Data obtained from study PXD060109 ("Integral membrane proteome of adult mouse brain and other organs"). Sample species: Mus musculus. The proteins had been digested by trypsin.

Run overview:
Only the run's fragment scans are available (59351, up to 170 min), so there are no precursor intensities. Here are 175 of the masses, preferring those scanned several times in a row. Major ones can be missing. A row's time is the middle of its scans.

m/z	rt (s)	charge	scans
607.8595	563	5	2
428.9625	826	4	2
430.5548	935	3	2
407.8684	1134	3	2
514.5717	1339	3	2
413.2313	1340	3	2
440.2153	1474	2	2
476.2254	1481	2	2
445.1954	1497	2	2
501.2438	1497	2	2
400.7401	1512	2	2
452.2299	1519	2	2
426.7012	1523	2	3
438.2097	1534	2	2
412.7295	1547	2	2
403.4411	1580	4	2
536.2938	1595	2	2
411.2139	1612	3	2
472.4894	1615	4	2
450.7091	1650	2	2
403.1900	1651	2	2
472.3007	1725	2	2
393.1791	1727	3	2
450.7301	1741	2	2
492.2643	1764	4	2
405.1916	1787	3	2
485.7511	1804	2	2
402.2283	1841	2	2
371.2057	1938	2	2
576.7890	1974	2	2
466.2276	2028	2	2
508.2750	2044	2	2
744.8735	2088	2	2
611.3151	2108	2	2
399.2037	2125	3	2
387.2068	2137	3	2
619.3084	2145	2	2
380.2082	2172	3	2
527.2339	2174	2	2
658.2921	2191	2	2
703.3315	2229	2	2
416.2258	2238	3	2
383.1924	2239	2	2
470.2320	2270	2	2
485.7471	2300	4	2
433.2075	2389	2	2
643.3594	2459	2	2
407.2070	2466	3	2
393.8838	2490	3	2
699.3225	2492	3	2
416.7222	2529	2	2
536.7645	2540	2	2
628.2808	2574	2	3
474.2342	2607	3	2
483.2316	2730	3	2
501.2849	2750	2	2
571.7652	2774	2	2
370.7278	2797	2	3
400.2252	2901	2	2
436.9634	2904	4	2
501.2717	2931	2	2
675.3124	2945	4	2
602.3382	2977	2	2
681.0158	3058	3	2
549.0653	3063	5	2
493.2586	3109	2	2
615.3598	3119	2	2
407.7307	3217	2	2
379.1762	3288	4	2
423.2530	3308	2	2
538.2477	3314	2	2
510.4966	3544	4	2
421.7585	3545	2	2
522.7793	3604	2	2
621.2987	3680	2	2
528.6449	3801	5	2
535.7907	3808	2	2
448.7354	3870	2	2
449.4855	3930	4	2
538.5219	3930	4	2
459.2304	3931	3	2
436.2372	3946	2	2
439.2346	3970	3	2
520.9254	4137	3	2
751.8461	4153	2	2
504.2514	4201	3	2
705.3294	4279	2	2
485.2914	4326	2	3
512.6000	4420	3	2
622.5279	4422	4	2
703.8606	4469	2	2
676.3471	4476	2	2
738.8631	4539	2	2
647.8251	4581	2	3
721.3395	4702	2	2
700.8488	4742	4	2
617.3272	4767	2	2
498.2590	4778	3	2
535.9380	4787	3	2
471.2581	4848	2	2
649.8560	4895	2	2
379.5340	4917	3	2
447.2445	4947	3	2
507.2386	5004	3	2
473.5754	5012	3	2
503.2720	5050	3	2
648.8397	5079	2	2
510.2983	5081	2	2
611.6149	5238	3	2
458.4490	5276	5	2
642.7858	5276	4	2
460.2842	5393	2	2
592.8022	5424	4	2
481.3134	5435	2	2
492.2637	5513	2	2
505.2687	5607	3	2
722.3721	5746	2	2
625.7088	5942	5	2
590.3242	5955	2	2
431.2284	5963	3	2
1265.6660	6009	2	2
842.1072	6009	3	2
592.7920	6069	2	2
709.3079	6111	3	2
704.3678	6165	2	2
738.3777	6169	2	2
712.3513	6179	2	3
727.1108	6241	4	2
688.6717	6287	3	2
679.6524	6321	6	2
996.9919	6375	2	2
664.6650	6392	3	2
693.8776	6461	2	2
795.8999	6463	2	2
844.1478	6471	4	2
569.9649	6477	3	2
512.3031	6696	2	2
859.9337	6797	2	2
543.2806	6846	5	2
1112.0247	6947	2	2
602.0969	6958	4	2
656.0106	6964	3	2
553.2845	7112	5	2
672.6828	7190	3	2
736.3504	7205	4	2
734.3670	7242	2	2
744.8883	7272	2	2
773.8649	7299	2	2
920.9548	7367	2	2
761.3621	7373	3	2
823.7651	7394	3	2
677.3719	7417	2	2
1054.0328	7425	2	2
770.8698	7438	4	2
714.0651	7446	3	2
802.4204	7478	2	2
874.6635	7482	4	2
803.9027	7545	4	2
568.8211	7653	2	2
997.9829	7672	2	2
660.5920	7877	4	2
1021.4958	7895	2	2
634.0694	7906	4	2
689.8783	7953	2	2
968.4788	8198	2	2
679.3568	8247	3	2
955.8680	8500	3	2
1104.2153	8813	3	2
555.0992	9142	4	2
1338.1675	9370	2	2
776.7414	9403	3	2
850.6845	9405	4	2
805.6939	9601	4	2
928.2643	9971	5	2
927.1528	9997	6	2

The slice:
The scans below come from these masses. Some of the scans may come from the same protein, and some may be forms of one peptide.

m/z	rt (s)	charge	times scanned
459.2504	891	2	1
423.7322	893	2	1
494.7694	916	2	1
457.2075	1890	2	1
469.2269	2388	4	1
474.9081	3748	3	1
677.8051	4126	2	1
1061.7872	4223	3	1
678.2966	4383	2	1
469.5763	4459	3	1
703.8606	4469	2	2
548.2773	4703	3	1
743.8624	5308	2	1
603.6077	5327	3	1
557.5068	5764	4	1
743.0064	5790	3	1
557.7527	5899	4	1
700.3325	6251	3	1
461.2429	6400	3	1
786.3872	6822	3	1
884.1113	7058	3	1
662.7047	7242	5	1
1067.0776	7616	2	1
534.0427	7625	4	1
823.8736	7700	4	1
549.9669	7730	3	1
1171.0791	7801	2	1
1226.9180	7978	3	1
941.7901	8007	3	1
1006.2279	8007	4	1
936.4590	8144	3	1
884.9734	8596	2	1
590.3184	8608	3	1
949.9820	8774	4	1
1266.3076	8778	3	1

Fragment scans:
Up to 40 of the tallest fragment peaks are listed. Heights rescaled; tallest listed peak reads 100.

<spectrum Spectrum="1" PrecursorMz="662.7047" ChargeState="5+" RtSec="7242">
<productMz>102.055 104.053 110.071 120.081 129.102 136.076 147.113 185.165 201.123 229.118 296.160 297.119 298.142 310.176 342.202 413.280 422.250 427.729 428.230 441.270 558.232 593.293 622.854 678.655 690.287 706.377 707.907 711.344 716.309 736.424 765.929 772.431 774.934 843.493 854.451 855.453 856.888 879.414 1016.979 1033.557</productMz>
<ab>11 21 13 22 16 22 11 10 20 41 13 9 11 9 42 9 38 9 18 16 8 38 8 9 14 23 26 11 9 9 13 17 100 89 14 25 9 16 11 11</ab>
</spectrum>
Assignment: QC[Carbamidomethyl]TSVNMEDLVIAHHEMGHIQYFMQYK, tentative, 60%
Labelled peaks:
102.06: immonium E
104.05: immonium M
110.07: immonium H
120.08: immonium F
129.10: y1-H2O
136.08: immonium Y
147.11: y1
310.18: y2
558.23: b5-H2O
690.29: b6
711.34: y17+++
879.41: y6
1016.98: y16++

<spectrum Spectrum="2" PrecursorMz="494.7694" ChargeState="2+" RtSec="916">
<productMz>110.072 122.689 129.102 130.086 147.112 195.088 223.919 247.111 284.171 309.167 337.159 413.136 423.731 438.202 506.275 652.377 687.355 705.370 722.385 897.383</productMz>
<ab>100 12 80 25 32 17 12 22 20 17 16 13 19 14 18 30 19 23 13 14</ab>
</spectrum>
Assignment: AAGHTGPLHK, firm, 99%
Labelled peaks:
110.07: immonium H
129.10: y1-H2O
130.09: y1-NH3
147.11: y1
195.09: int(GH)
284.17: y2
309.17: a4
337.16: b4
423.73: y8++
438.20: b5
652.38: y6
687.36: b8-H2O
705.37: b8

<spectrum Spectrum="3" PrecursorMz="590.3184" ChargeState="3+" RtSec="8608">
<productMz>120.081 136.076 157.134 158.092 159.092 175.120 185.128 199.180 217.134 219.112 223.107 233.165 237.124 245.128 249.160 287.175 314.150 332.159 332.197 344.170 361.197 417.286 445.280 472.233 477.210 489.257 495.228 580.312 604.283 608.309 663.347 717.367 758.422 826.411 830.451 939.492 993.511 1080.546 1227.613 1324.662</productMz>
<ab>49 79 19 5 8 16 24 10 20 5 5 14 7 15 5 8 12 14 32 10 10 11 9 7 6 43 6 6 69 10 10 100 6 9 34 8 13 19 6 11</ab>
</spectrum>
Assignment: IAFIPFSYLIDQWR, firm, 99%
Labelled peaks:
120.08: immonium F
136.08: immonium Y
157.13: a2
158.09: y1-NH3
159.09: immonium W
175.12: y1
185.13: b2
219.11: int(AF)
245.13: y3++
314.15: int(PFS-H2O)
332.16: int(PFS)
332.20: b3
344.17: y2-NH3
361.20: y2
417.29: a4
445.28: b4
472.23: y3-NH3
489.26: y3
604.28: y4
608.31: int(PFSYL)
717.37: y5
758.42: b7-H2O
830.45: y6
939.49: b8
993.51: y7
1080.55: y8
1227.61: y9
1324.66: y10

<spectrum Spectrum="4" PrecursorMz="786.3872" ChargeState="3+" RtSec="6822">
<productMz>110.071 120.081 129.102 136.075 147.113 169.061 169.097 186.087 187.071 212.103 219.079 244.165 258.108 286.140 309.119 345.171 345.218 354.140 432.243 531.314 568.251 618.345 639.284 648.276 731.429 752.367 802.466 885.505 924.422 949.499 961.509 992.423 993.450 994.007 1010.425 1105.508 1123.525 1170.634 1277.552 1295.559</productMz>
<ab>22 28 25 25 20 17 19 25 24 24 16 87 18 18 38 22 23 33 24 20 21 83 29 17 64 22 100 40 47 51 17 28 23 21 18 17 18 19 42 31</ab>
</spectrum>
Assignment: EGANPGFHEAIGDIM[Oxidation]ALSVSTPK, firm, 99%
Labelled peaks:
110.07: immonium H
120.08: immonium F
129.10: y1-H2O
147.11: y1
169.06: b2-H2O
186.09: int(AN)
187.07: b2
212.10: int(NP)
219.08: int(M[Oxidation]A)
244.17: y2
258.11: b3
286.14: int(IGD)
345.22: y3
354.14: b4-H2O
432.24: y4
531.31: y5
568.25: int(PGFHE)
618.35: y6
639.28: b13-H2O++
648.28: b13++
731.43: y7
802.47: y8
885.51: y9-CH4SO
949.50: y9
992.42: b10-H2O
1010.43: b10
1105.51: b11-H2O
1123.53: b11
1170.63: y12-CH4SO
1277.55: b13-H2O
1295.56: b13

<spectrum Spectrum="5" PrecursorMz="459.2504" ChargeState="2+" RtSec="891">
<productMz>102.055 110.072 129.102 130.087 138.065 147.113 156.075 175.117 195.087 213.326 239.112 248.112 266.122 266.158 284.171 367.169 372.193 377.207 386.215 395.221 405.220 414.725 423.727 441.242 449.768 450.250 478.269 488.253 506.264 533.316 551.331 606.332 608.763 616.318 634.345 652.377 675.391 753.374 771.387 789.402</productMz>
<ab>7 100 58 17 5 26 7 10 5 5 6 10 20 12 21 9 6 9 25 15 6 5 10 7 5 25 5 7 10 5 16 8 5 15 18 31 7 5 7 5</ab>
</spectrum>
Compared with scan 2, this peptide measures about 71.04 Da lighter. Recurring here: scan 2's y1, y2, y6 and y8++. Moved by the same mass: that scan's b4 to 266.12 (b3 here), b5 to 367.17 (b4 here).
Assignment: AGHTGPLHK, firm, 99%
Labelled peaks:
110.07: immonium H
129.10: y1-H2O
130.09: y1-NH3
147.11: y1
195.09: int(GH)
239.11: int(HT)
248.11: b3-H2O
266.12: b3
284.17: y2
367.17: b4
386.22: y7-H2O++
395.22: y7++
414.73: y8-H2O++
423.73: y8++
450.25: parent-H2O++
551.33: y5
616.32: b7-H2O
652.38: y6
753.37: b8-H2O
771.39: b8

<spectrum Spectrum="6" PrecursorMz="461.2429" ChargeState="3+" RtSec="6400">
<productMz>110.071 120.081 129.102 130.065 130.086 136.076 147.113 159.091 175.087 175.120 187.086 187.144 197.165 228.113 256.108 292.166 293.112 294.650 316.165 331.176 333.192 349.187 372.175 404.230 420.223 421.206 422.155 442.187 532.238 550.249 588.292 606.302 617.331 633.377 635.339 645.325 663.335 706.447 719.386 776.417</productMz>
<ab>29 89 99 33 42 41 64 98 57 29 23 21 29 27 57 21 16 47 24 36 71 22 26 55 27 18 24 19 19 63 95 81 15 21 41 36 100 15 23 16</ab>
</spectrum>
Assignment: KYEELLW[Oxidation]AWK, fair, 65%; alternatively KYEELLWAW[Oxidation]K, speculative, 10%
The site of the modification is ambiguous.
Labelled peaks under the best match:
129.10: y1-H2O
130.09: y1-NH3
136.08: immonium Y
147.11: y1
159.09: immonium W
292.17: b2
293.11: int(YE)
316.17: y2-NH3
333.19: y2
372.18: int(EEL)
404.23: y3
421.21: b3
422.16: int(YEE)
532.24: b4-H2O
550.25: b4
588.29: y4-H2O
606.30: y4
635.34: a5
645.33: b5-H2O
663.34: b5
719.39: y5
776.42: b6

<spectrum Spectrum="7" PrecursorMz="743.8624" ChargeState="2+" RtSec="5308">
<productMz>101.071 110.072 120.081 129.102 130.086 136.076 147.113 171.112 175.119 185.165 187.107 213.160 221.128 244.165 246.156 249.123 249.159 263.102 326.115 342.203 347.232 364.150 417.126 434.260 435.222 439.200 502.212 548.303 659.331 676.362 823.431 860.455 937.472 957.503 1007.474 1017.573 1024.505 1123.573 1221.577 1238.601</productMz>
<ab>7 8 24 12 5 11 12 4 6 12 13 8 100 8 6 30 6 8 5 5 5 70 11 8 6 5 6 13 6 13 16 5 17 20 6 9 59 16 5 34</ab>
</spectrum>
Assignment: TFDVSNFQNSSIK, firm, 99%
Labelled peaks:
101.07: immonium Q
120.08: immonium F
129.10: y1-H2O
130.09: y1-NH3
147.11: y1
187.11: int(VS)
221.13: a2
249.12: b2
263.10: int(FD)
347.23: y3
364.15: b3
434.26: y4
548.30: y5
659.33: y6-NH3
676.36: y6
823.43: y7
937.47: y8
1007.47: y9-NH3
1024.51: y9
1123.57: y10
1221.58: y11-NH3
1238.60: y11

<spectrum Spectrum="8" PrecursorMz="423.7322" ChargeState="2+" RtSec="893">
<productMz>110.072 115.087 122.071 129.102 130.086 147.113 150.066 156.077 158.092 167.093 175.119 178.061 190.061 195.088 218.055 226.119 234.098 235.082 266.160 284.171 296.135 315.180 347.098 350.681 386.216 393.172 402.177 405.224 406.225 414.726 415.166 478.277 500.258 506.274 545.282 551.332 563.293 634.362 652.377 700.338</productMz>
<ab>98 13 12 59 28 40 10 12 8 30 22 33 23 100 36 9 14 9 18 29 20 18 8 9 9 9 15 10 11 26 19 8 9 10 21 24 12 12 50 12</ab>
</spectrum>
Against scan 5, this peptide measures about 71.04 Da lighter. The peaks in common include scan 5's y1, y2, y5 and y6. Shifted by that mass: scan 5's b3 to 195.09 (b2 here), b4 to 296.14 (b3 here).
Assignment: GHTGPLHK, good, 95%
Labelled peaks:
110.07: immonium H
129.10: y1-H2O
130.09: y1-NH3
147.11: y1
167.09: a2
195.09: b2
266.16: y2-H2O
284.17: y2
296.14: b3
350.68: b7++
386.22: y7-H2O++
405.22: int(GPLH)
414.73: parent-H2O++
545.28: b6-H2O
551.33: y5
563.29: b6
634.36: y6-H2O
652.38: y6

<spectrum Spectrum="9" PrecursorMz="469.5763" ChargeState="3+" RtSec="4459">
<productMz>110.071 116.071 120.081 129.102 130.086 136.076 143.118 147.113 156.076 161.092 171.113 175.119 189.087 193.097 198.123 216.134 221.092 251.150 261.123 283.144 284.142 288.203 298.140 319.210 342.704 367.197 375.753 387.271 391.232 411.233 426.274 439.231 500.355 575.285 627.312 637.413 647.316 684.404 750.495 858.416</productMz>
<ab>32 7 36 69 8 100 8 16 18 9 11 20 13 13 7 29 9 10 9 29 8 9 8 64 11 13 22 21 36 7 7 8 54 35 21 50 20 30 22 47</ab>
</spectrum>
Assignment: LGYSKPWPEAMK, good, 90%
Labelled peaks:
129.10: y1-H2O
130.09: y1-NH3
136.08: immonium Y
143.12: a2
147.11: y1
171.11: b2
261.12: y2-NH3
298.14: int(PEA)
575.29: y5
647.32: y11++
858.42: y7

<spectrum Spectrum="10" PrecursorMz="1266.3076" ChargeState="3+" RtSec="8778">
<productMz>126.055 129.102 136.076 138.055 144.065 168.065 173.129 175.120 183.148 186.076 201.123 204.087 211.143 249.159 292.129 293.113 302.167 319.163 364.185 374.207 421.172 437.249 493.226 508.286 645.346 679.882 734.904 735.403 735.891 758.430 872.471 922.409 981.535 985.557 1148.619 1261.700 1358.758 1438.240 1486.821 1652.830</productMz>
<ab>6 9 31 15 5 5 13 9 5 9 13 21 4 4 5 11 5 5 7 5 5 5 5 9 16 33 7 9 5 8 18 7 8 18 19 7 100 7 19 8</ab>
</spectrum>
Assignment: SLYESDNLEQDLEKLYQELQPLYLNLHAYVR, firm, 99%
Labelled peaks:
136.08: immonium Y
173.13: a2
175.12: y1
183.15: int(PL-CO)
201.12: b2
211.14: int(PL)
292.13: int(YQ)
293.11: int(YE)
364.19: b3
374.21: int(PLY)
421.17: int(YQE)
437.25: y3
493.23: b4
508.29: y4
645.35: y5
679.88: y11++
735.40: y12-NH3++
758.43: y6
872.47: y7
922.41: b8
985.56: y8
1148.62: y9
1261.70: y10
1358.76: y11
1438.24: y23++
1486.82: y12
1652.83: y27++

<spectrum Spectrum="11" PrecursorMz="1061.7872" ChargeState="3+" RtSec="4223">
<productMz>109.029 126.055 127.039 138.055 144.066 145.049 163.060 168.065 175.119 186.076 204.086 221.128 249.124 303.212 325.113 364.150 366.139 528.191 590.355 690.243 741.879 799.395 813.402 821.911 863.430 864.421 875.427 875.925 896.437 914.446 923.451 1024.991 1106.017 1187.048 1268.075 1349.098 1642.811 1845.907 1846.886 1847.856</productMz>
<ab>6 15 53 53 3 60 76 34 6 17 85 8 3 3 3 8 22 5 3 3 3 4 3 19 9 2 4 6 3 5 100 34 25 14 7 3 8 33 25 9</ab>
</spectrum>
Assignment: TFDVSNFQN[Glycan:HexNAc2Hex7]SSIKR, good, 90%
Labelled peaks:
138.06: HexNAc fragment oxonium
144.07: HexNAc fragment oxonium
168.07: HexNAc-2H2O oxonium
175.12: y1
186.08: HexNAc-H2O oxonium
204.09: HexNAc oxonium
221.13: a2
249.12: b2
303.21: y2
364.15: b3
366.14: HexHexNAc oxonium
528.19: Hex2HexNAc oxonium
590.36: y5
821.91: Y0++
923.45: Y1++
1024.99: Y2++
1106.02: Y3++
1187.05: Y4++
1268.08: Y5++
1642.81: Y0
1845.91: Y1

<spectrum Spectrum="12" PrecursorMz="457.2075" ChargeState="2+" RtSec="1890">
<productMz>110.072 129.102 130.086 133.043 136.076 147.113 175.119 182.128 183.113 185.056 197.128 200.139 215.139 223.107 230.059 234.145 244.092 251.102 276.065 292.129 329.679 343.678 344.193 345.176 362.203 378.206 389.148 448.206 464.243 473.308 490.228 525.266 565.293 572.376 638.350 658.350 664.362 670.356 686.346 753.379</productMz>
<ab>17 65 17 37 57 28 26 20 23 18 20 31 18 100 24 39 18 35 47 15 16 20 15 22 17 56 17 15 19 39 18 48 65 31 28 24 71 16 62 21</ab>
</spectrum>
Assignment: C[Carbamidomethyl]DIYQSK, firm, 99%
Labelled peaks:
129.10: y1-H2O
130.09: y1-NH3
133.04: a1
136.08: immonium Y
147.11: y1
234.15: y2
276.07: b2
344.19: y3-H2O
345.18: y3-NH3
362.20: y3
389.15: b3
448.21: parent-H2O++
525.27: y4
638.35: y5
753.38: y6

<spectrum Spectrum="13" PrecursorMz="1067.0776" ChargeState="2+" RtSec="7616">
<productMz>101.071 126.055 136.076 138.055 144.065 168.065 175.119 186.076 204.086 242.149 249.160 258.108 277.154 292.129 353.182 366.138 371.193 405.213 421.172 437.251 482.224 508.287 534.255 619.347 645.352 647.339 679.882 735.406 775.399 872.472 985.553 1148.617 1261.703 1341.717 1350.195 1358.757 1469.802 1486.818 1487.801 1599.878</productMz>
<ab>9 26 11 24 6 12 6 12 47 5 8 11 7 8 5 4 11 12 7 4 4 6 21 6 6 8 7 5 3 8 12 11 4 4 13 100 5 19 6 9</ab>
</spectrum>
Against scan 10, the neutral mass is about 1663.76 Da lighter. Recurring here: that scan's y1, y3, y4, y5, y7, y11, y11++ and y12.
Assignment: LYQELQPLYLNLHAYVR, firm, 99%
Labelled peaks:
101.07: immonium Q
136.08: immonium Y
175.12: y1
242.15: int(LQ)
249.16: a2
258.11: int(QE)
277.15: b2
292.13: int(YQ)
353.18: int(QEL-H2O)
371.19: int(QEL)
405.21: b3
421.17: int(YQE)
437.25: y3
508.29: y4
534.26: b4
619.35: a5
645.35: y5
647.34: b5
679.88: y11++
775.40: b6
872.47: y7
1358.76: y11
1469.80: y12-NH3
1486.82: y12

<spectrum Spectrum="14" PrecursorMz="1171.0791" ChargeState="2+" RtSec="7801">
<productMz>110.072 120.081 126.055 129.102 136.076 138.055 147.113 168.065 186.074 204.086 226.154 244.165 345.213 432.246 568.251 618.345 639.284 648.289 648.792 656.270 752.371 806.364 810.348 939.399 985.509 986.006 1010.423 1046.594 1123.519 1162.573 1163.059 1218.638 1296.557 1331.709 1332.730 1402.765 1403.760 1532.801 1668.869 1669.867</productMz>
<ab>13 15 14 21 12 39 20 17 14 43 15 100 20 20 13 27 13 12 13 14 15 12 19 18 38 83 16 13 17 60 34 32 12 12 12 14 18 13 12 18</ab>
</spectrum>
Against scan 4, this peptide measures about 16.00 Da lighter. The peaks in common include scan 4's b10, b11, b13++, y1, y2, y3, y4 and y6.
Assignment: EGANPGFHEAIGDIMALSVSTPK, firm, 99%
Labelled peaks:
110.07: immonium H
120.08: immonium F
129.10: y1-H2O
147.11: y1
226.15: y2-H2O
244.17: y2
345.21: y3
432.25: y4
568.25: int(PGFHE)
618.35: y6
639.28: b13-H2O++
648.29: b13++
648.79: b13++ M+1
656.27: b7-NH3
810.35: b8
939.40: b9
985.51: y19++
986.01: y19++ M+1
1010.42: b10
1046.59: y10
1123.52: b11
1162.57: parent-NH3++
1218.64: y12
1331.71: y13
1402.77: y14
1403.76: y14 M+1
1668.87: y16
1669.87: y16 M+1

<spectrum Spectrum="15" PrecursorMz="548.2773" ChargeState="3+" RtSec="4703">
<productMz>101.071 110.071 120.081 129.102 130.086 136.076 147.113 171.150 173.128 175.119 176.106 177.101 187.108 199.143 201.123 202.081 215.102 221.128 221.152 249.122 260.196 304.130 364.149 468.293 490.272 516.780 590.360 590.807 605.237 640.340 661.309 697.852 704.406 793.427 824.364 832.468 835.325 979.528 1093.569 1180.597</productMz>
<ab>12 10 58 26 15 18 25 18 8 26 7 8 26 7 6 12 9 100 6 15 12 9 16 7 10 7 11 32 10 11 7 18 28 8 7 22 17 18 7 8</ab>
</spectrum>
Against scan 7, the neutral mass is about 156.10 Da heavier. The peaks in common include scan 7's b2 and b3. Shifted by that mass: that scan's y4 to 590.36 (y5 here), y5 to 704.41 (y6 here), y6 to 832.47 (y7 here), y7 to 979.53 (y8 here), y8 to 1093.57 (y9 here).
Assignment: TFDVSNFQNSSIKR, firm, 99%
Labelled peaks:
101.07: immonium Q
120.08: immonium F
173.13: int(SI-CO)
175.12: y1
187.11: int(VS)
201.12: int(SI)
202.08: int(SN)
215.10: int(DV)
221.13: a2
249.12: b2
364.15: b3
490.27: y8++
590.36: y5
590.81: y10++
640.34: y11++
697.85: y12++
704.41: y6
832.47: y7
979.53: y8
1093.57: y9
1180.60: y10

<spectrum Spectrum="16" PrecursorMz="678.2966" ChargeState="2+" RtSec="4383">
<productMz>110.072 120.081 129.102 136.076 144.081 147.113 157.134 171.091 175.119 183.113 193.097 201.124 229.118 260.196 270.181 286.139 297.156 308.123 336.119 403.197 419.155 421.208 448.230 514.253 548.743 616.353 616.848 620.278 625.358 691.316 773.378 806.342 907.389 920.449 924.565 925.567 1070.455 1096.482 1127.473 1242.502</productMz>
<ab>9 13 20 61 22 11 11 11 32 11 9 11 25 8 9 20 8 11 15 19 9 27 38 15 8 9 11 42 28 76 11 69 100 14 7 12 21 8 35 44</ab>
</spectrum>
Assignment: LN[Deamidated]GYTDAGDSWR, firm, 99%
Labelled peaks:
136.08: immonium Y
175.12: y1
201.12: a2
229.12: b2
286.14: b3
336.12: int(N[Deamidated]GY)
448.23: y3
620.28: y5
691.32: y6
806.34: y7
907.39: y8
1070.46: y9
1127.47: y10
1242.50: y11

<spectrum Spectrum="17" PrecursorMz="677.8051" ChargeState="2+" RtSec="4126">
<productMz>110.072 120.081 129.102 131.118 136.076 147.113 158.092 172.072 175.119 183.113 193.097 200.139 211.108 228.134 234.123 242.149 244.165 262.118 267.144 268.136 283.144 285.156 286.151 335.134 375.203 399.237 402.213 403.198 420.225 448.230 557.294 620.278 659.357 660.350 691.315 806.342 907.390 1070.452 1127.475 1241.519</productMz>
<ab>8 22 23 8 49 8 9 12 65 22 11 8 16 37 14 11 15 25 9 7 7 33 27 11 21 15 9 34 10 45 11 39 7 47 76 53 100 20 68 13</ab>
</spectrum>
Against scan 16, this peptide measures about 0.98 Da lighter. Shared peaks include scan 16's y1, y3, y5, y6, y7, y9 and y10. Shifted by that mass: that scan's b2 to 228.13, b3 to 285.16, y11 to 1241.52.
Assignment: LNGYTDAGDSWR, firm, 99%
Labelled peaks:
136.08: immonium Y
158.09: y1-NH3
172.07: int(NG)
175.12: y1
200.14: a2
211.11: b2-NH3
228.13: b2
267.14: b3-H2O
285.16: b3
335.13: int(NGY)
448.23: y3
620.28: y5
691.32: y6
806.34: y7
1070.45: y9
1127.48: y10
1241.52: y11

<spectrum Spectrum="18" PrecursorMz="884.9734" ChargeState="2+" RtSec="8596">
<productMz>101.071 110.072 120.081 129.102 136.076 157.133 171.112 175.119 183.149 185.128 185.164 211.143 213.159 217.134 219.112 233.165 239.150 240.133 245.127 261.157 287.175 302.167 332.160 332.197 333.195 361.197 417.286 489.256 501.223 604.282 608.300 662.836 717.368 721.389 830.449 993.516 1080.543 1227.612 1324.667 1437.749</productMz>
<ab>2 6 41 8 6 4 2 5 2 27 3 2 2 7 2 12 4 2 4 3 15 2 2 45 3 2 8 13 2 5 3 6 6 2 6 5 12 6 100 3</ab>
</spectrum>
Same neutral mass as scan 3, in a different charge state and at about the same time. The peaks in common include that scan's y3, y4, y5, y6, y7, y8, y9 and y10.
Assignment: IAFIPFSYLIDQWR, firm, 99%
Labelled peaks:
101.07: immonium Q
120.08: immonium F
136.08: immonium Y
157.13: a2
175.12: y1
183.15: int(IP-CO)
185.13: b2
211.14: int(IP)
217.13: int(PF-CO)
219.11: int(AF)
233.17: int(FI-CO)
245.13: int(PF)
261.16: int(FI)
332.16: int(PFS)
332.20: b3
361.20: y2
489.26: y3
604.28: y4
662.84: y10++
717.37: y5
721.39: int(PFSYLI)
830.45: y6
993.52: y7
1080.54: y8
1227.61: y9
1324.67: y10
1437.75: y11

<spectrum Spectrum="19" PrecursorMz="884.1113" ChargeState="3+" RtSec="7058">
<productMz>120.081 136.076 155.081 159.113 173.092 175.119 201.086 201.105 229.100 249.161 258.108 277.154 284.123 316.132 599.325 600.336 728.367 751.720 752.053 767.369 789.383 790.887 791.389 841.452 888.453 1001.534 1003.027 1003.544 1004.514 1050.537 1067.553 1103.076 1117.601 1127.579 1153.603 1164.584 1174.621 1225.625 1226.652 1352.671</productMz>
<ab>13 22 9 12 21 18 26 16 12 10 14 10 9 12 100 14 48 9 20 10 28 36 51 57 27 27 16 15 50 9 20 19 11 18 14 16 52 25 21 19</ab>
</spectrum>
Assignment: AEGSTAESNRVNFLGLYLEPQQAR, firm, 99%
Labelled peaks:
120.08: immonium F
136.08: immonium Y
173.09: a2
175.12: y1
201.09: b2
249.16: int(LY-CO)
258.11: b3
277.15: int(LY)
599.33: y5
728.37: y6
767.37: b15++
841.45: y7
1003.03: y17++
1004.51: y8
1067.55: y18++
1103.08: y19++
1117.60: y9
1153.60: y20++
1174.62: y10
1225.63: y22++

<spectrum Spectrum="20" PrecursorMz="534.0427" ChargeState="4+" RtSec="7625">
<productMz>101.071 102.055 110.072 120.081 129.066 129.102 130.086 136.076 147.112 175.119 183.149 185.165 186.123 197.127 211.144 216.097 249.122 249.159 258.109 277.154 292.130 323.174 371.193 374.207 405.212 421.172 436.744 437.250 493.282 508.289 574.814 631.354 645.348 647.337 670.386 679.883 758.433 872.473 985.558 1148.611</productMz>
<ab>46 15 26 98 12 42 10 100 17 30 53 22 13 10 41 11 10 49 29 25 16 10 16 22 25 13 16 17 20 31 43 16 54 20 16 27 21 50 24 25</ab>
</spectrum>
The same neutral mass as scan 13, in a different charge state and at about the same time. Shared peaks include scan 13's b3, b5, y1, y3, y4, y5, y7 and y11++.
Assignment: LYQELQPLYLNLHAYVR, firm, 99%
Labelled peaks:
101.07: immonium Q
102.06: immonium E
110.07: immonium H
136.08: immonium Y
175.12: y1
183.15: int(PL-CO)
211.14: int(PL)
249.16: a2
258.11: int(QE)
277.15: b2
292.13: int(YQ)
323.17: y5++
371.19: int(QEL)
374.21: int(PLY)
405.21: b3
421.17: int(YQE)
436.74: y7++
437.25: y3
493.28: y8++
508.29: y4
574.81: y9++
631.35: y10++
645.35: y5
647.34: b5
679.88: y11++
758.43: y6
872.47: y7
985.56: y8
1148.61: b9

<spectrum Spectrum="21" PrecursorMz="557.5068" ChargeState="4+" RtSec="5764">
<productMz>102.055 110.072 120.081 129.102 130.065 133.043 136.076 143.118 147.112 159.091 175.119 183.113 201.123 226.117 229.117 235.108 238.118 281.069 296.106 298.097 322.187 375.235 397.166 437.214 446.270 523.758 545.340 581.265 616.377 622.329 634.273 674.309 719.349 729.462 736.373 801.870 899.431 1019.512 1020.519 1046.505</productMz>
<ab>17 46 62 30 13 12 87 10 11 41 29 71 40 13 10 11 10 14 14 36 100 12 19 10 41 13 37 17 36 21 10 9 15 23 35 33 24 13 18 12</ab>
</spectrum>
Assignment: EVVC[Carbamidomethyl]HPSAWDFYNGKDFR, firm, 99%
Labelled peaks:
102.06: a1
110.07: immonium H
120.08: immonium F
133.04: immonium C(cam)
136.08: immonium Y
159.09: immonium W
175.12: y1
201.12: a2
229.12: b2
298.10: int(C[Carbamidomethyl]H)
322.19: y2
397.17: int(VC[Carbamidomethyl]H)
437.21: y3
523.76: y8++
581.27: y9++
622.33: y5
674.31: y10++
719.35: y6-NH3
736.37: y6
801.87: y13++
899.43: y7
1046.51: y8

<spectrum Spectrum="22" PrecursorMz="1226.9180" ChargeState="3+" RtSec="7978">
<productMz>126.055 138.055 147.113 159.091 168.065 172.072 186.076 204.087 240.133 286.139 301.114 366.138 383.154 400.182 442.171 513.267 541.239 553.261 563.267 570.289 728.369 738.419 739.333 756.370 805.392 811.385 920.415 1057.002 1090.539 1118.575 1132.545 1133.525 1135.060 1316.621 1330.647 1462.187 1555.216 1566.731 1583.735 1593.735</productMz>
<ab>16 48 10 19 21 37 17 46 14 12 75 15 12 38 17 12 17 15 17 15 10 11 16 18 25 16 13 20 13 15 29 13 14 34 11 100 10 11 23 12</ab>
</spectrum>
Assignment: NGEVLGWPENQWRPPLPDNYPEGIDLETDEAK, good, 90%
Labelled peaks:
147.11: y1
159.09: immonium W
172.07: b2
286.14: int(GEV)
301.11: b3
383.15: b4-NH3
400.18: b4
513.27: b5
553.26: b6-NH3
563.27: y5
570.29: b6
728.37: a7
739.33: b7-NH3
756.37: b7
805.39: y7
811.39: int(PENQWR)
920.42: y8
1057.00: y19++
1090.54: y10
1135.06: y20++
1316.62: y12
1462.19: y25++
1555.22: y26++
1566.73: b13
1583.74: y27++
1593.74: y14

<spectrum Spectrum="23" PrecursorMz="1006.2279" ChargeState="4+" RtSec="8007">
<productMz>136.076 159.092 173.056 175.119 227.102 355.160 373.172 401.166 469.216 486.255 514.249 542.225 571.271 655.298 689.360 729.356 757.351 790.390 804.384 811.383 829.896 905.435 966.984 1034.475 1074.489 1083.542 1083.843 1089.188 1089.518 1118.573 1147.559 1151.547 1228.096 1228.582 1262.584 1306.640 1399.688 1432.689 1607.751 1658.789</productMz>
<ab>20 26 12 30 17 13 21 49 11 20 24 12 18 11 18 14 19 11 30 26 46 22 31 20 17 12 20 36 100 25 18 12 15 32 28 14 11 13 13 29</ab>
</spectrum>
Assignment: N[Deamidated]GEVLGWPENQWRPPLPDNYPEGIDLETDEAKADR, good, 90%
Labelled peaks:
136.08: immonium Y
159.09: immonium W
173.06: b2
175.12: y1
227.10: int(PE)
373.17: a4
401.17: b4
486.26: a5
514.25: b5
571.27: b6
689.36: y6
729.36: a7
757.35: b7
804.38: y7
811.38: int(PENQWR)
829.90: y15++
905.44: y8
1034.48: y9
1074.49: y19++
1089.19: y28+++
1089.52: y28+++ M+1
1147.56: y10
1262.58: y11
1432.69: y13
1658.79: y15

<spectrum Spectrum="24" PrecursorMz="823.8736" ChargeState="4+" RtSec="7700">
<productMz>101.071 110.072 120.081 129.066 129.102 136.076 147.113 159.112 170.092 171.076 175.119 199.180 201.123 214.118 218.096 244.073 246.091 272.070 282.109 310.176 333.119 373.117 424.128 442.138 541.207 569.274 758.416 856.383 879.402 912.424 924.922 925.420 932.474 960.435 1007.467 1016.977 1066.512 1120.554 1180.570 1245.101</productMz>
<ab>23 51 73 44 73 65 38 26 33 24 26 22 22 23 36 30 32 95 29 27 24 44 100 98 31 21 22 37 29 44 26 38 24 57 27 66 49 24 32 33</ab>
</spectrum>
Assignment: [Gln->pyro-Glu]-QC[Carbamidomethyl]TSVNMEDLVIAHHEMGHIQYFMQYK, firm, 99%
Labelled peaks:
101.07: immonium Q
110.07: immonium H
120.08: immonium F
129.10: y1-H2O
136.08: immonium Y
147.11: y1
214.12: int(VN)
218.10: int(NM-CO)
244.07: a2
246.09: int(NM)
272.07: b2
310.18: y2
373.12: b3
442.14: b4-H2O
541.21: b5-H2O
569.27: y4
856.38: y13++
879.40: y6
924.92: y14++
925.42: y14++ M+1
960.44: y15++
1007.47: y7
1016.98: y16++
1066.51: y17++
1120.55: y8
1180.57: y19++
1245.10: y20++

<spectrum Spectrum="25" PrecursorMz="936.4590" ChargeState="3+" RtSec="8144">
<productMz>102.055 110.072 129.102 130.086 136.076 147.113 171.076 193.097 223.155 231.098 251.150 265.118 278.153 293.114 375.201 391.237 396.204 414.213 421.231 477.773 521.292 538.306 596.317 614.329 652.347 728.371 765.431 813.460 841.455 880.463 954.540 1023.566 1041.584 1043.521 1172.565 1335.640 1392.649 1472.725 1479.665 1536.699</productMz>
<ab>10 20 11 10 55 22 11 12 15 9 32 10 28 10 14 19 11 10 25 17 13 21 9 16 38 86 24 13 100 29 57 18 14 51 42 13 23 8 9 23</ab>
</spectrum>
Assignment: HLYSLNLLSTEGSGYEYDINFLMK, firm, 99%
Labelled peaks:
102.06: immonium E
110.07: immonium H
129.10: y1-H2O
130.09: y1-NH3
136.08: immonium Y
147.11: y1
223.16: a2
231.10: int(TE)
251.15: b2
265.12: int(YE-CO)
278.15: y2
293.11: int(YE)
375.20: int(INF)
391.24: y3
396.20: b3-H2O
414.21: b3
421.23: b7++
477.77: b8++
521.29: b9++
538.31: y4
596.32: b5-H2O
614.33: b5
652.35: y5
728.37: b6
765.43: y6
813.46: a7
841.46: b7
880.46: y7
954.54: b8
1023.57: b9-H2O
1043.52: y8
1172.57: y9
1392.65: y11
1472.73: b14
1536.70: y13

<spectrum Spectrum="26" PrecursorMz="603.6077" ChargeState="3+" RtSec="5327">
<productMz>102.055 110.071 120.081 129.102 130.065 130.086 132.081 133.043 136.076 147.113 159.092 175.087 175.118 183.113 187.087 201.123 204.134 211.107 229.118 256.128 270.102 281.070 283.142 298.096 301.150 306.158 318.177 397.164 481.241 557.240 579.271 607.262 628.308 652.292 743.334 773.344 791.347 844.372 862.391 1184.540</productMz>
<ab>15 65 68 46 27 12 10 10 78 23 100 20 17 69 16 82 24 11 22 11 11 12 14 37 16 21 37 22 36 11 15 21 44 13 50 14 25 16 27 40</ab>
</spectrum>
Compared with scan 21, this peptide measures about 418.20 Da lighter. The peaks in common include that scan's b2. Moved by the same mass: scan 21's y5 to 204.13 (y2 here), y6 to 318.18 (y3 here), y7 to 481.24 (y4 here), y8 to 628.31 (y5 here).
Assignment: EVVC[Carbamidomethyl]HPSAWDFYNGK, firm, 99%
Labelled peaks:
102.06: a1
110.07: immonium H
120.08: immonium F
129.10: y1-H2O
130.09: y1-NH3
133.04: immonium C(cam)
136.08: immonium Y
147.11: y1
159.09: immonium W
201.12: a2
204.13: y2
211.11: b2-H2O
229.12: b2
256.13: int(PSA)
270.10: int(C[Carbamidomethyl]H-CO)
298.10: int(C[Carbamidomethyl]H)
301.15: y3-NH3
318.18: y3
397.16: int(VC[Carbamidomethyl]H)
481.24: y4
607.26: b5-H2O
628.31: y5
652.29: y11-H2O++
743.33: y6
791.35: b7-H2O
862.39: b8-H2O
1184.54: y10

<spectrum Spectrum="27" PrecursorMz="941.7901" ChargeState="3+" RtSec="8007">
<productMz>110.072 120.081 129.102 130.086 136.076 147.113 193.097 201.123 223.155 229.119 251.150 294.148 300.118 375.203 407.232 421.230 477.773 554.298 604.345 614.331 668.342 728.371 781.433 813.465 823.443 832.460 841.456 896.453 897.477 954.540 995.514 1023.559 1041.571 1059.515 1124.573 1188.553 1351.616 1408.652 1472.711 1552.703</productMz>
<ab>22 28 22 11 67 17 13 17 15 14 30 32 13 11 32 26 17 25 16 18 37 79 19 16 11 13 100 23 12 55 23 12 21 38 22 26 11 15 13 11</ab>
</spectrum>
Compared with scan 25, the neutral mass is about 15.99 Da heavier. Recurring here: that scan's b2, b5, b6, b7, b7++, b8, b8++ and y1. Moved by the same mass: that scan's y2 to 294.15, y3 to 407.23, y4 to 554.30, y5 to 668.34, y6 to 781.43.
Assignment: HLYSLNLLSTEGSGYEYDINFLM[Oxidation]K, firm, 99%
Labelled peaks:
110.07: immonium H
120.08: immonium F
129.10: y1-H2O
130.09: y1-NH3
136.08: immonium Y
147.11: y1
201.12: int(SL)
223.16: a2
229.12: int(DI)
251.15: b2
294.15: y2
375.20: int(INF)
407.23: y3
421.23: b7++
477.77: b8++
554.30: y4
604.35: y5-CH4SO
614.33: b5
668.34: y5
728.37: b6
781.43: y6
813.47: a7
823.44: b7-H2O
832.46: y7-CH4SO
841.46: b7
896.45: y7
954.54: b8
995.51: y8-CH4SO
1023.56: b9-H2O
1041.57: b9
1059.52: y8
1188.55: y9
1351.62: y10
1408.65: y11
1552.70: y13

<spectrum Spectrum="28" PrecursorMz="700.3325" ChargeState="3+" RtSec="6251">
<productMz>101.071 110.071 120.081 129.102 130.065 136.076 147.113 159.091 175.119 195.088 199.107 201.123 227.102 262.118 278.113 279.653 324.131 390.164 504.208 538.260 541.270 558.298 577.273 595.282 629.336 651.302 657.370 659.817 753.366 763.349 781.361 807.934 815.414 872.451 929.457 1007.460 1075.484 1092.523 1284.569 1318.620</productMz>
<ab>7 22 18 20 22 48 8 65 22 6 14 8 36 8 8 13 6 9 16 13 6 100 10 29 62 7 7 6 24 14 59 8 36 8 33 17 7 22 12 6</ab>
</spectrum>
Assignment: HGETLGWPEYNWAPNTAR, firm, 99%
Labelled peaks:
110.07: immonium H
136.08: immonium Y
159.09: immonium W
175.12: y1
195.09: b2
199.11: int(PE-CO)
227.10: int(PE)
278.11: int(YN)
279.65: y5++
324.13: b3
390.16: int(PEY)
504.21: int(PEYN)
538.26: b5
541.27: y5-NH3
558.30: y5
577.27: b6-H2O
595.28: b6
629.34: y6
651.30: y11-NH3++
659.82: y11++
753.37: a7
763.35: b7-H2O
781.36: b7
815.41: y7
929.46: y8
1007.46: b9
1075.48: y9-NH3
1092.52: y9
1284.57: b11
1318.62: y11

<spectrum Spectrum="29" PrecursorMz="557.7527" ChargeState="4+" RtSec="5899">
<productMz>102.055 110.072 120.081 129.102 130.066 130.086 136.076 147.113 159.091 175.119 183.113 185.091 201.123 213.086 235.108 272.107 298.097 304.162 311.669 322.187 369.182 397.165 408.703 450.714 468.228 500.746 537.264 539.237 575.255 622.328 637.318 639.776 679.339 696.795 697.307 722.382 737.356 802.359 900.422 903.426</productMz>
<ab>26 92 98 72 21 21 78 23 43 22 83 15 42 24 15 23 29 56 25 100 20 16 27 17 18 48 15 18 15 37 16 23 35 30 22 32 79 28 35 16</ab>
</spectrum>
Against scan 21, the neutral mass is about 0.98 Da heavier. Shared peaks include scan 21's y1, y2 and y5. Moved by the same mass, divided by the ion's charge: that scan's y6 to 737.36, y7 to 900.42, y13++ to 802.36.
Assignment: EVVC[Carbamidomethyl]HPSAWDFYN[Deamidated]GKDFR, good, 90%
Labelled peaks:
102.06: a1
110.07: immonium H
120.08: immonium F
136.08: immonium Y
159.09: immonium W
175.12: y1
185.09: int(PS)
201.12: a2
298.10: int(C[Carbamidomethyl]H)
311.67: y5++
322.19: y2
369.18: y6++
397.17: int(VC[Carbamidomethyl]H)
450.71: y7++
622.33: y5
737.36: y6
802.36: y13++
900.42: y7

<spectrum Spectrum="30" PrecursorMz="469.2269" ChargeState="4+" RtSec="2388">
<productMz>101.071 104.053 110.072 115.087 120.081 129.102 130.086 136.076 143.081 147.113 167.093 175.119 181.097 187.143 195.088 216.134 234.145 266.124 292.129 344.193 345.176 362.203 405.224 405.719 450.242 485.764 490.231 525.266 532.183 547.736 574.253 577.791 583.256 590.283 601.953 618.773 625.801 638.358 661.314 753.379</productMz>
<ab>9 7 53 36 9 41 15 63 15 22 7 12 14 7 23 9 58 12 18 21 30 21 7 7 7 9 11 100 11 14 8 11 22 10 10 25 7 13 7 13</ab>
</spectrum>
Against scan 12, the neutral mass is about 960.48 Da heavier. Recurring here: scan 12's y1, y2, y3, y4 and y6.
Assignment: AAGHTGPLHKC[Trioxidation]DIYQSK, fair, 80%
Labelled peaks:
101.07: immonium Q
110.07: immonium H
115.09: a2
129.10: y1-H2O
130.09: y1-NH3
136.08: immonium Y
143.08: b2
147.11: y1
167.09: int(GH-CO)
195.09: int(GH)
216.13: y2-H2O
234.15: y2
266.12: int(AGH)
292.13: int(YQ)
344.19: y3-H2O
345.18: y3-NH3
362.20: y3
405.22: int(GPLH)
485.76: b10++
525.27: y4
532.18: int(HKC[Trioxidation]D)
618.77: b12++
753.38: y6

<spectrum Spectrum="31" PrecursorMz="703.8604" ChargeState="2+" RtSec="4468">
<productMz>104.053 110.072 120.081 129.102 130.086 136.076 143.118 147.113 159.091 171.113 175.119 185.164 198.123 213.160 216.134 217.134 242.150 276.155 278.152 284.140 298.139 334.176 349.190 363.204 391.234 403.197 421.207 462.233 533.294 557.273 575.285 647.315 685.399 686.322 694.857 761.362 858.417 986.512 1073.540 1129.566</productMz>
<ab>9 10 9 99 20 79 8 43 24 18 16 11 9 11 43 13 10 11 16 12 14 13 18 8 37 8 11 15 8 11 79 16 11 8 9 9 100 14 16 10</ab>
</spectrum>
The same neutral mass as scan 9, at another charge and at about the same time. Shared peaks include that scan's b2, y1, y5, y7 and y11++.
Assignment: LGYSKPWPEAMK, firm, 99%
Labelled peaks:
104.05: immonium M
129.10: y1-H2O
130.09: y1-NH3
136.08: immonium Y
143.12: a2
147.11: y1
159.09: immonium W
171.11: b2
198.12: int(SK-H2O)
216.13: int(SK)
278.15: y2
284.14: int(PW)
298.14: int(PEA)
334.18: b3
349.19: y3
403.20: b4-H2O
421.21: b4
557.27: y5-H2O
575.29: y5
647.32: y11++
694.86: parent-H2O++
761.36: y6
858.42: y7
986.51: y8
1073.54: y9
1129.57: b10

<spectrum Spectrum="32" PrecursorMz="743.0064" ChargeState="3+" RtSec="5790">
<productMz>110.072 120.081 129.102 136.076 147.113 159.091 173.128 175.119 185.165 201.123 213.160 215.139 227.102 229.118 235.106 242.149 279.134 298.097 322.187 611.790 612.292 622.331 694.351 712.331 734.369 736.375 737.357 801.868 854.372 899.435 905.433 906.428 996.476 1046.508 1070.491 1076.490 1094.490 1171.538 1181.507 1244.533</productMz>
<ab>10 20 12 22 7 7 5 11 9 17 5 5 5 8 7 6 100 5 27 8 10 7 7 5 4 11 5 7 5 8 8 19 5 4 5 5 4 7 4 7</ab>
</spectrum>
Same neutral mass as scan 21, at another charge and at about the same time. The peaks in common include scan 21's b2, y1, y2, y5, y6, y7, y8 and y13++.
Assignment: EVVC[Carbamidomethyl]HPSAWDFYNGKDFR, good, 90%
Labelled peaks:
110.07: immonium H
120.08: immonium F
136.08: immonium Y
159.09: immonium W
175.12: y1
201.12: a2
229.12: b2
322.19: y2
622.33: y5
736.38: y6
801.87: y13++
899.44: y7
1046.51: y8
1181.51: b10

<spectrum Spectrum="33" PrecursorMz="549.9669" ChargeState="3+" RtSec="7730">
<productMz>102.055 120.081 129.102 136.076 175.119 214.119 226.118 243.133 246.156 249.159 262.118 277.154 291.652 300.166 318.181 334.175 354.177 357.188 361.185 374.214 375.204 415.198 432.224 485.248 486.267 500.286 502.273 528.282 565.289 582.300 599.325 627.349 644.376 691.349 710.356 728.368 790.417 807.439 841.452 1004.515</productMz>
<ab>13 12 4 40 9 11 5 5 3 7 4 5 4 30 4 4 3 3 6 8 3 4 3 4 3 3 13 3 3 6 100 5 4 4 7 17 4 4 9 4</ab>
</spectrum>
Compared with scan 19, the neutral mass is about 1002.43 Da lighter. The peaks in common include scan 19's y1, y5, y6, y7 and y8.
Assignment: VNFLGLYLEPQQAR, firm, 99%
Labelled peaks:
102.06: immonium E
120.08: immonium F
136.08: immonium Y
175.12: y1
214.12: b2
226.12: int(PQ)
243.13: int(LE)
246.16: y2
249.16: int(LY-CO)
262.12: int(NF)
277.15: int(LY)
291.65: y5-NH3++
300.17: y5++
318.18: int(FLG)
334.18: int(GLY)
354.18: int(PQQ)
357.19: y3-NH3
361.19: b3
374.21: y3
375.20: int(NFL)
432.22: int(NFLG)
485.25: y4-NH3
502.27: y4
582.30: y5-NH3
599.33: y5
627.35: b6-NH3
644.38: b6
710.36: y6-H2O
728.37: y6
790.42: b7-NH3
807.44: b7
841.45: y7
1004.52: y8

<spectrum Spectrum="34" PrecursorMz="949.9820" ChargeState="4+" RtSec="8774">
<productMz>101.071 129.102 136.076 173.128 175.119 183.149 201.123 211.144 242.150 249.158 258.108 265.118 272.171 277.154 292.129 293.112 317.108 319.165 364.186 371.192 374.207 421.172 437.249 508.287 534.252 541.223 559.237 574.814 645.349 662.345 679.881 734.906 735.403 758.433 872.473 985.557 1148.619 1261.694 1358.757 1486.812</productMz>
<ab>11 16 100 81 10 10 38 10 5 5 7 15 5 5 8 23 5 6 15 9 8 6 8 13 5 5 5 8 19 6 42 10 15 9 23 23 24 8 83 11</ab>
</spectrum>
The same neutral mass as scan 10, at another charge and at about the same time. Shared peaks include that scan's y6, y7, y8, y9, y10, y11, y11++ and y12.
Assignment: SLYESDNLEQDLEKLYQELQPLYLNLHAYVR, good, 90%
Labelled peaks:
101.07: immonium Q
136.08: immonium Y
173.13: a2
175.12: y1
183.15: int(PL-CO)
201.12: b2
211.14: int(PL)
242.15: int(LQ)
249.16: int(LY-CO)
258.11: int(EQ)
265.12: int(YE-CO)
277.15: int(LY)
292.13: int(YQ)
293.11: int(YE)
317.11: int(SDN)
364.19: b3
371.19: int(LEQ)
374.21: int(PLY)
421.17: int(YQE)
437.25: y3
508.29: y4
534.25: int(LYQE)
574.81: y9++
645.35: y5
679.88: y11++
735.40: y12-NH3++
758.43: y6
872.47: y7
985.56: y8
1148.62: y9
1261.69: y10
1358.76: y11
1486.81: y12

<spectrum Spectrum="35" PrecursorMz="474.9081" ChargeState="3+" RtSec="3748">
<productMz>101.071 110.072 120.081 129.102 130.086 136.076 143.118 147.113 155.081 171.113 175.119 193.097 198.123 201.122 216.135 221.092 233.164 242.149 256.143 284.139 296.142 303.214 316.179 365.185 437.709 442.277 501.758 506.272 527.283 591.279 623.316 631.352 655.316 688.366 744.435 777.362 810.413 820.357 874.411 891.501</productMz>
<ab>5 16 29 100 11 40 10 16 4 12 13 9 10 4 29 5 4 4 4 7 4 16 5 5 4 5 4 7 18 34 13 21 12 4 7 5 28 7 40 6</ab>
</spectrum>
Against scan 9, this peptide measures about 16.00 Da heavier. Shared peaks include scan 9's b2 and y1. Shifted by that mass, divided by the ion's charge: that scan's y5 to 591.28, y7 to 874.41, y11++ to 655.32.
Assignment: LGYSKPWPEAM[Oxidation]K, firm, 99%
Labelled peaks:
129.10: y1-H2O
130.09: y1-NH3
136.08: immonium Y
143.12: a2
147.11: y1
171.11: b2
296.14: y5++
365.19: y3
437.71: y7++
501.76: y8++
527.28: y5-CH4SO
591.28: y5
623.32: y11-CH4SO++
655.32: y11++
777.36: y6
810.41: y7-CH4SO
874.41: y7

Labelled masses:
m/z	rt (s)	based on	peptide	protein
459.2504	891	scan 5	AGHTGPLHK	Ace
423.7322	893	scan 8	GHTGPLHK	Ace
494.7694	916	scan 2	AAGHTGPLHK	Ace
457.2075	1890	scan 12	C[Carbamidomethyl]DIYQSK	Ace
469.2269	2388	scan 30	AAGHTGPLHKC[Trioxidation]DIYQSK (uncertain)	Ace, if the peptide is right
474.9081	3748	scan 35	LGYSKPWPEAM[Oxidation]K	Ace
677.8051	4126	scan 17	LNGYTDAGDSWR	Ace
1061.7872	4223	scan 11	TFDVSNFQN[Glycan:HexNAc2Hex7]SSIKR	Ace
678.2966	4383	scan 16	LN[Deamidated]GYTDAGDSWR	Ace
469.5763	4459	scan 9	LGYSKPWPEAMK	Ace
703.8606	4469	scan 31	LGYSKPWPEAMK	Ace
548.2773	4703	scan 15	TFDVSNFQNSSIKR	Ace
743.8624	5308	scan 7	TFDVSNFQNSSIK	Ace
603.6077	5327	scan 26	EVVC[Carbamidomethyl]HPSAWDFYNGK	Ace
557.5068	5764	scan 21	EVVC[Carbamidomethyl]HPSAWDFYNGKDFR	Ace
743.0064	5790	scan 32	EVVC[Carbamidomethyl]HPSAWDFYNGKDFR	Ace
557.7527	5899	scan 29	EVVC[Carbamidomethyl]HPSAWDFYN[Deamidated]GKDFR	Ace
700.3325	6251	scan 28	HGETLGWPEYNWAPNTAR	Ace
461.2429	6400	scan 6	KYEELLW[Oxidation]AWK (uncertain)	Ace, if the peptide is right
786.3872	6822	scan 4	EGANPGFHEAIGDIM[Oxidation]ALSVSTPK	Ace
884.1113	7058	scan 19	AEGSTAESNRVNFLGLYLEPQQAR	Ace
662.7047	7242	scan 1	QC[Carbamidomethyl]TSVNMEDLVIAHHEMGHIQYFMQYK (uncertain)	Ace, if the peptide is right
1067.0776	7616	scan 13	LYQELQPLYLNLHAYVR	Ace
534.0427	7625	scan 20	LYQELQPLYLNLHAYVR	Ace
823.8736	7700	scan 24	[Gln->pyro-Glu]-QC[Carbamidomethyl]TSVNMEDLVIAHHEMGHIQYFMQYK	Ace
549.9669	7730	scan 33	VNFLGLYLEPQQAR	Ace
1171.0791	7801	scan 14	EGANPGFHEAIGDIMALSVSTPK	Ace
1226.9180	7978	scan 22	NGEVLGWPENQWRPPLPDNYPEGIDLETDEAK	Ace
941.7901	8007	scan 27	HLYSLNLLSTEGSGYEYDINFLM[Oxidation]K	Ace
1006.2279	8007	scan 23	N[Deamidated]GEVLGWPENQWRPPLPDNYPEGIDLETDEAKADR	Ace
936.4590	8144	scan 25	HLYSLNLLSTEGSGYEYDINFLMK	Ace
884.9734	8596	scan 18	IAFIPFSYLIDQWR	Ace
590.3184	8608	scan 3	IAFIPFSYLIDQWR	Ace
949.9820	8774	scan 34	SLYESDNLEQDLEKLYQELQPLYLNLHAYVR	Ace
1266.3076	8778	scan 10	SLYESDNLEQDLEKLYQELQPLYLNLHAYVR	Ace

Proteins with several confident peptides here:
- Scans 2, 3, 4, 5, 7, 8, 9, 10, 11, 12, 13, 14, 15, 16, 17, 18, 19, 20, 21, 22, 23, 24, 25, 26, 27, 28, 29, 31, 32, 33, 34 and 35: 21 peptides of Angiotensin-converting enzyme (Ace, P09470). These scans cover residues 622-656, 711-724, 820-862, 959-976, 979-1005, 1013-1059, 1065-1078, 1150-1166, 1178-1189 and 1220-1261 of its 1312 residues. Scans 1, 6 and 30 may belong here too.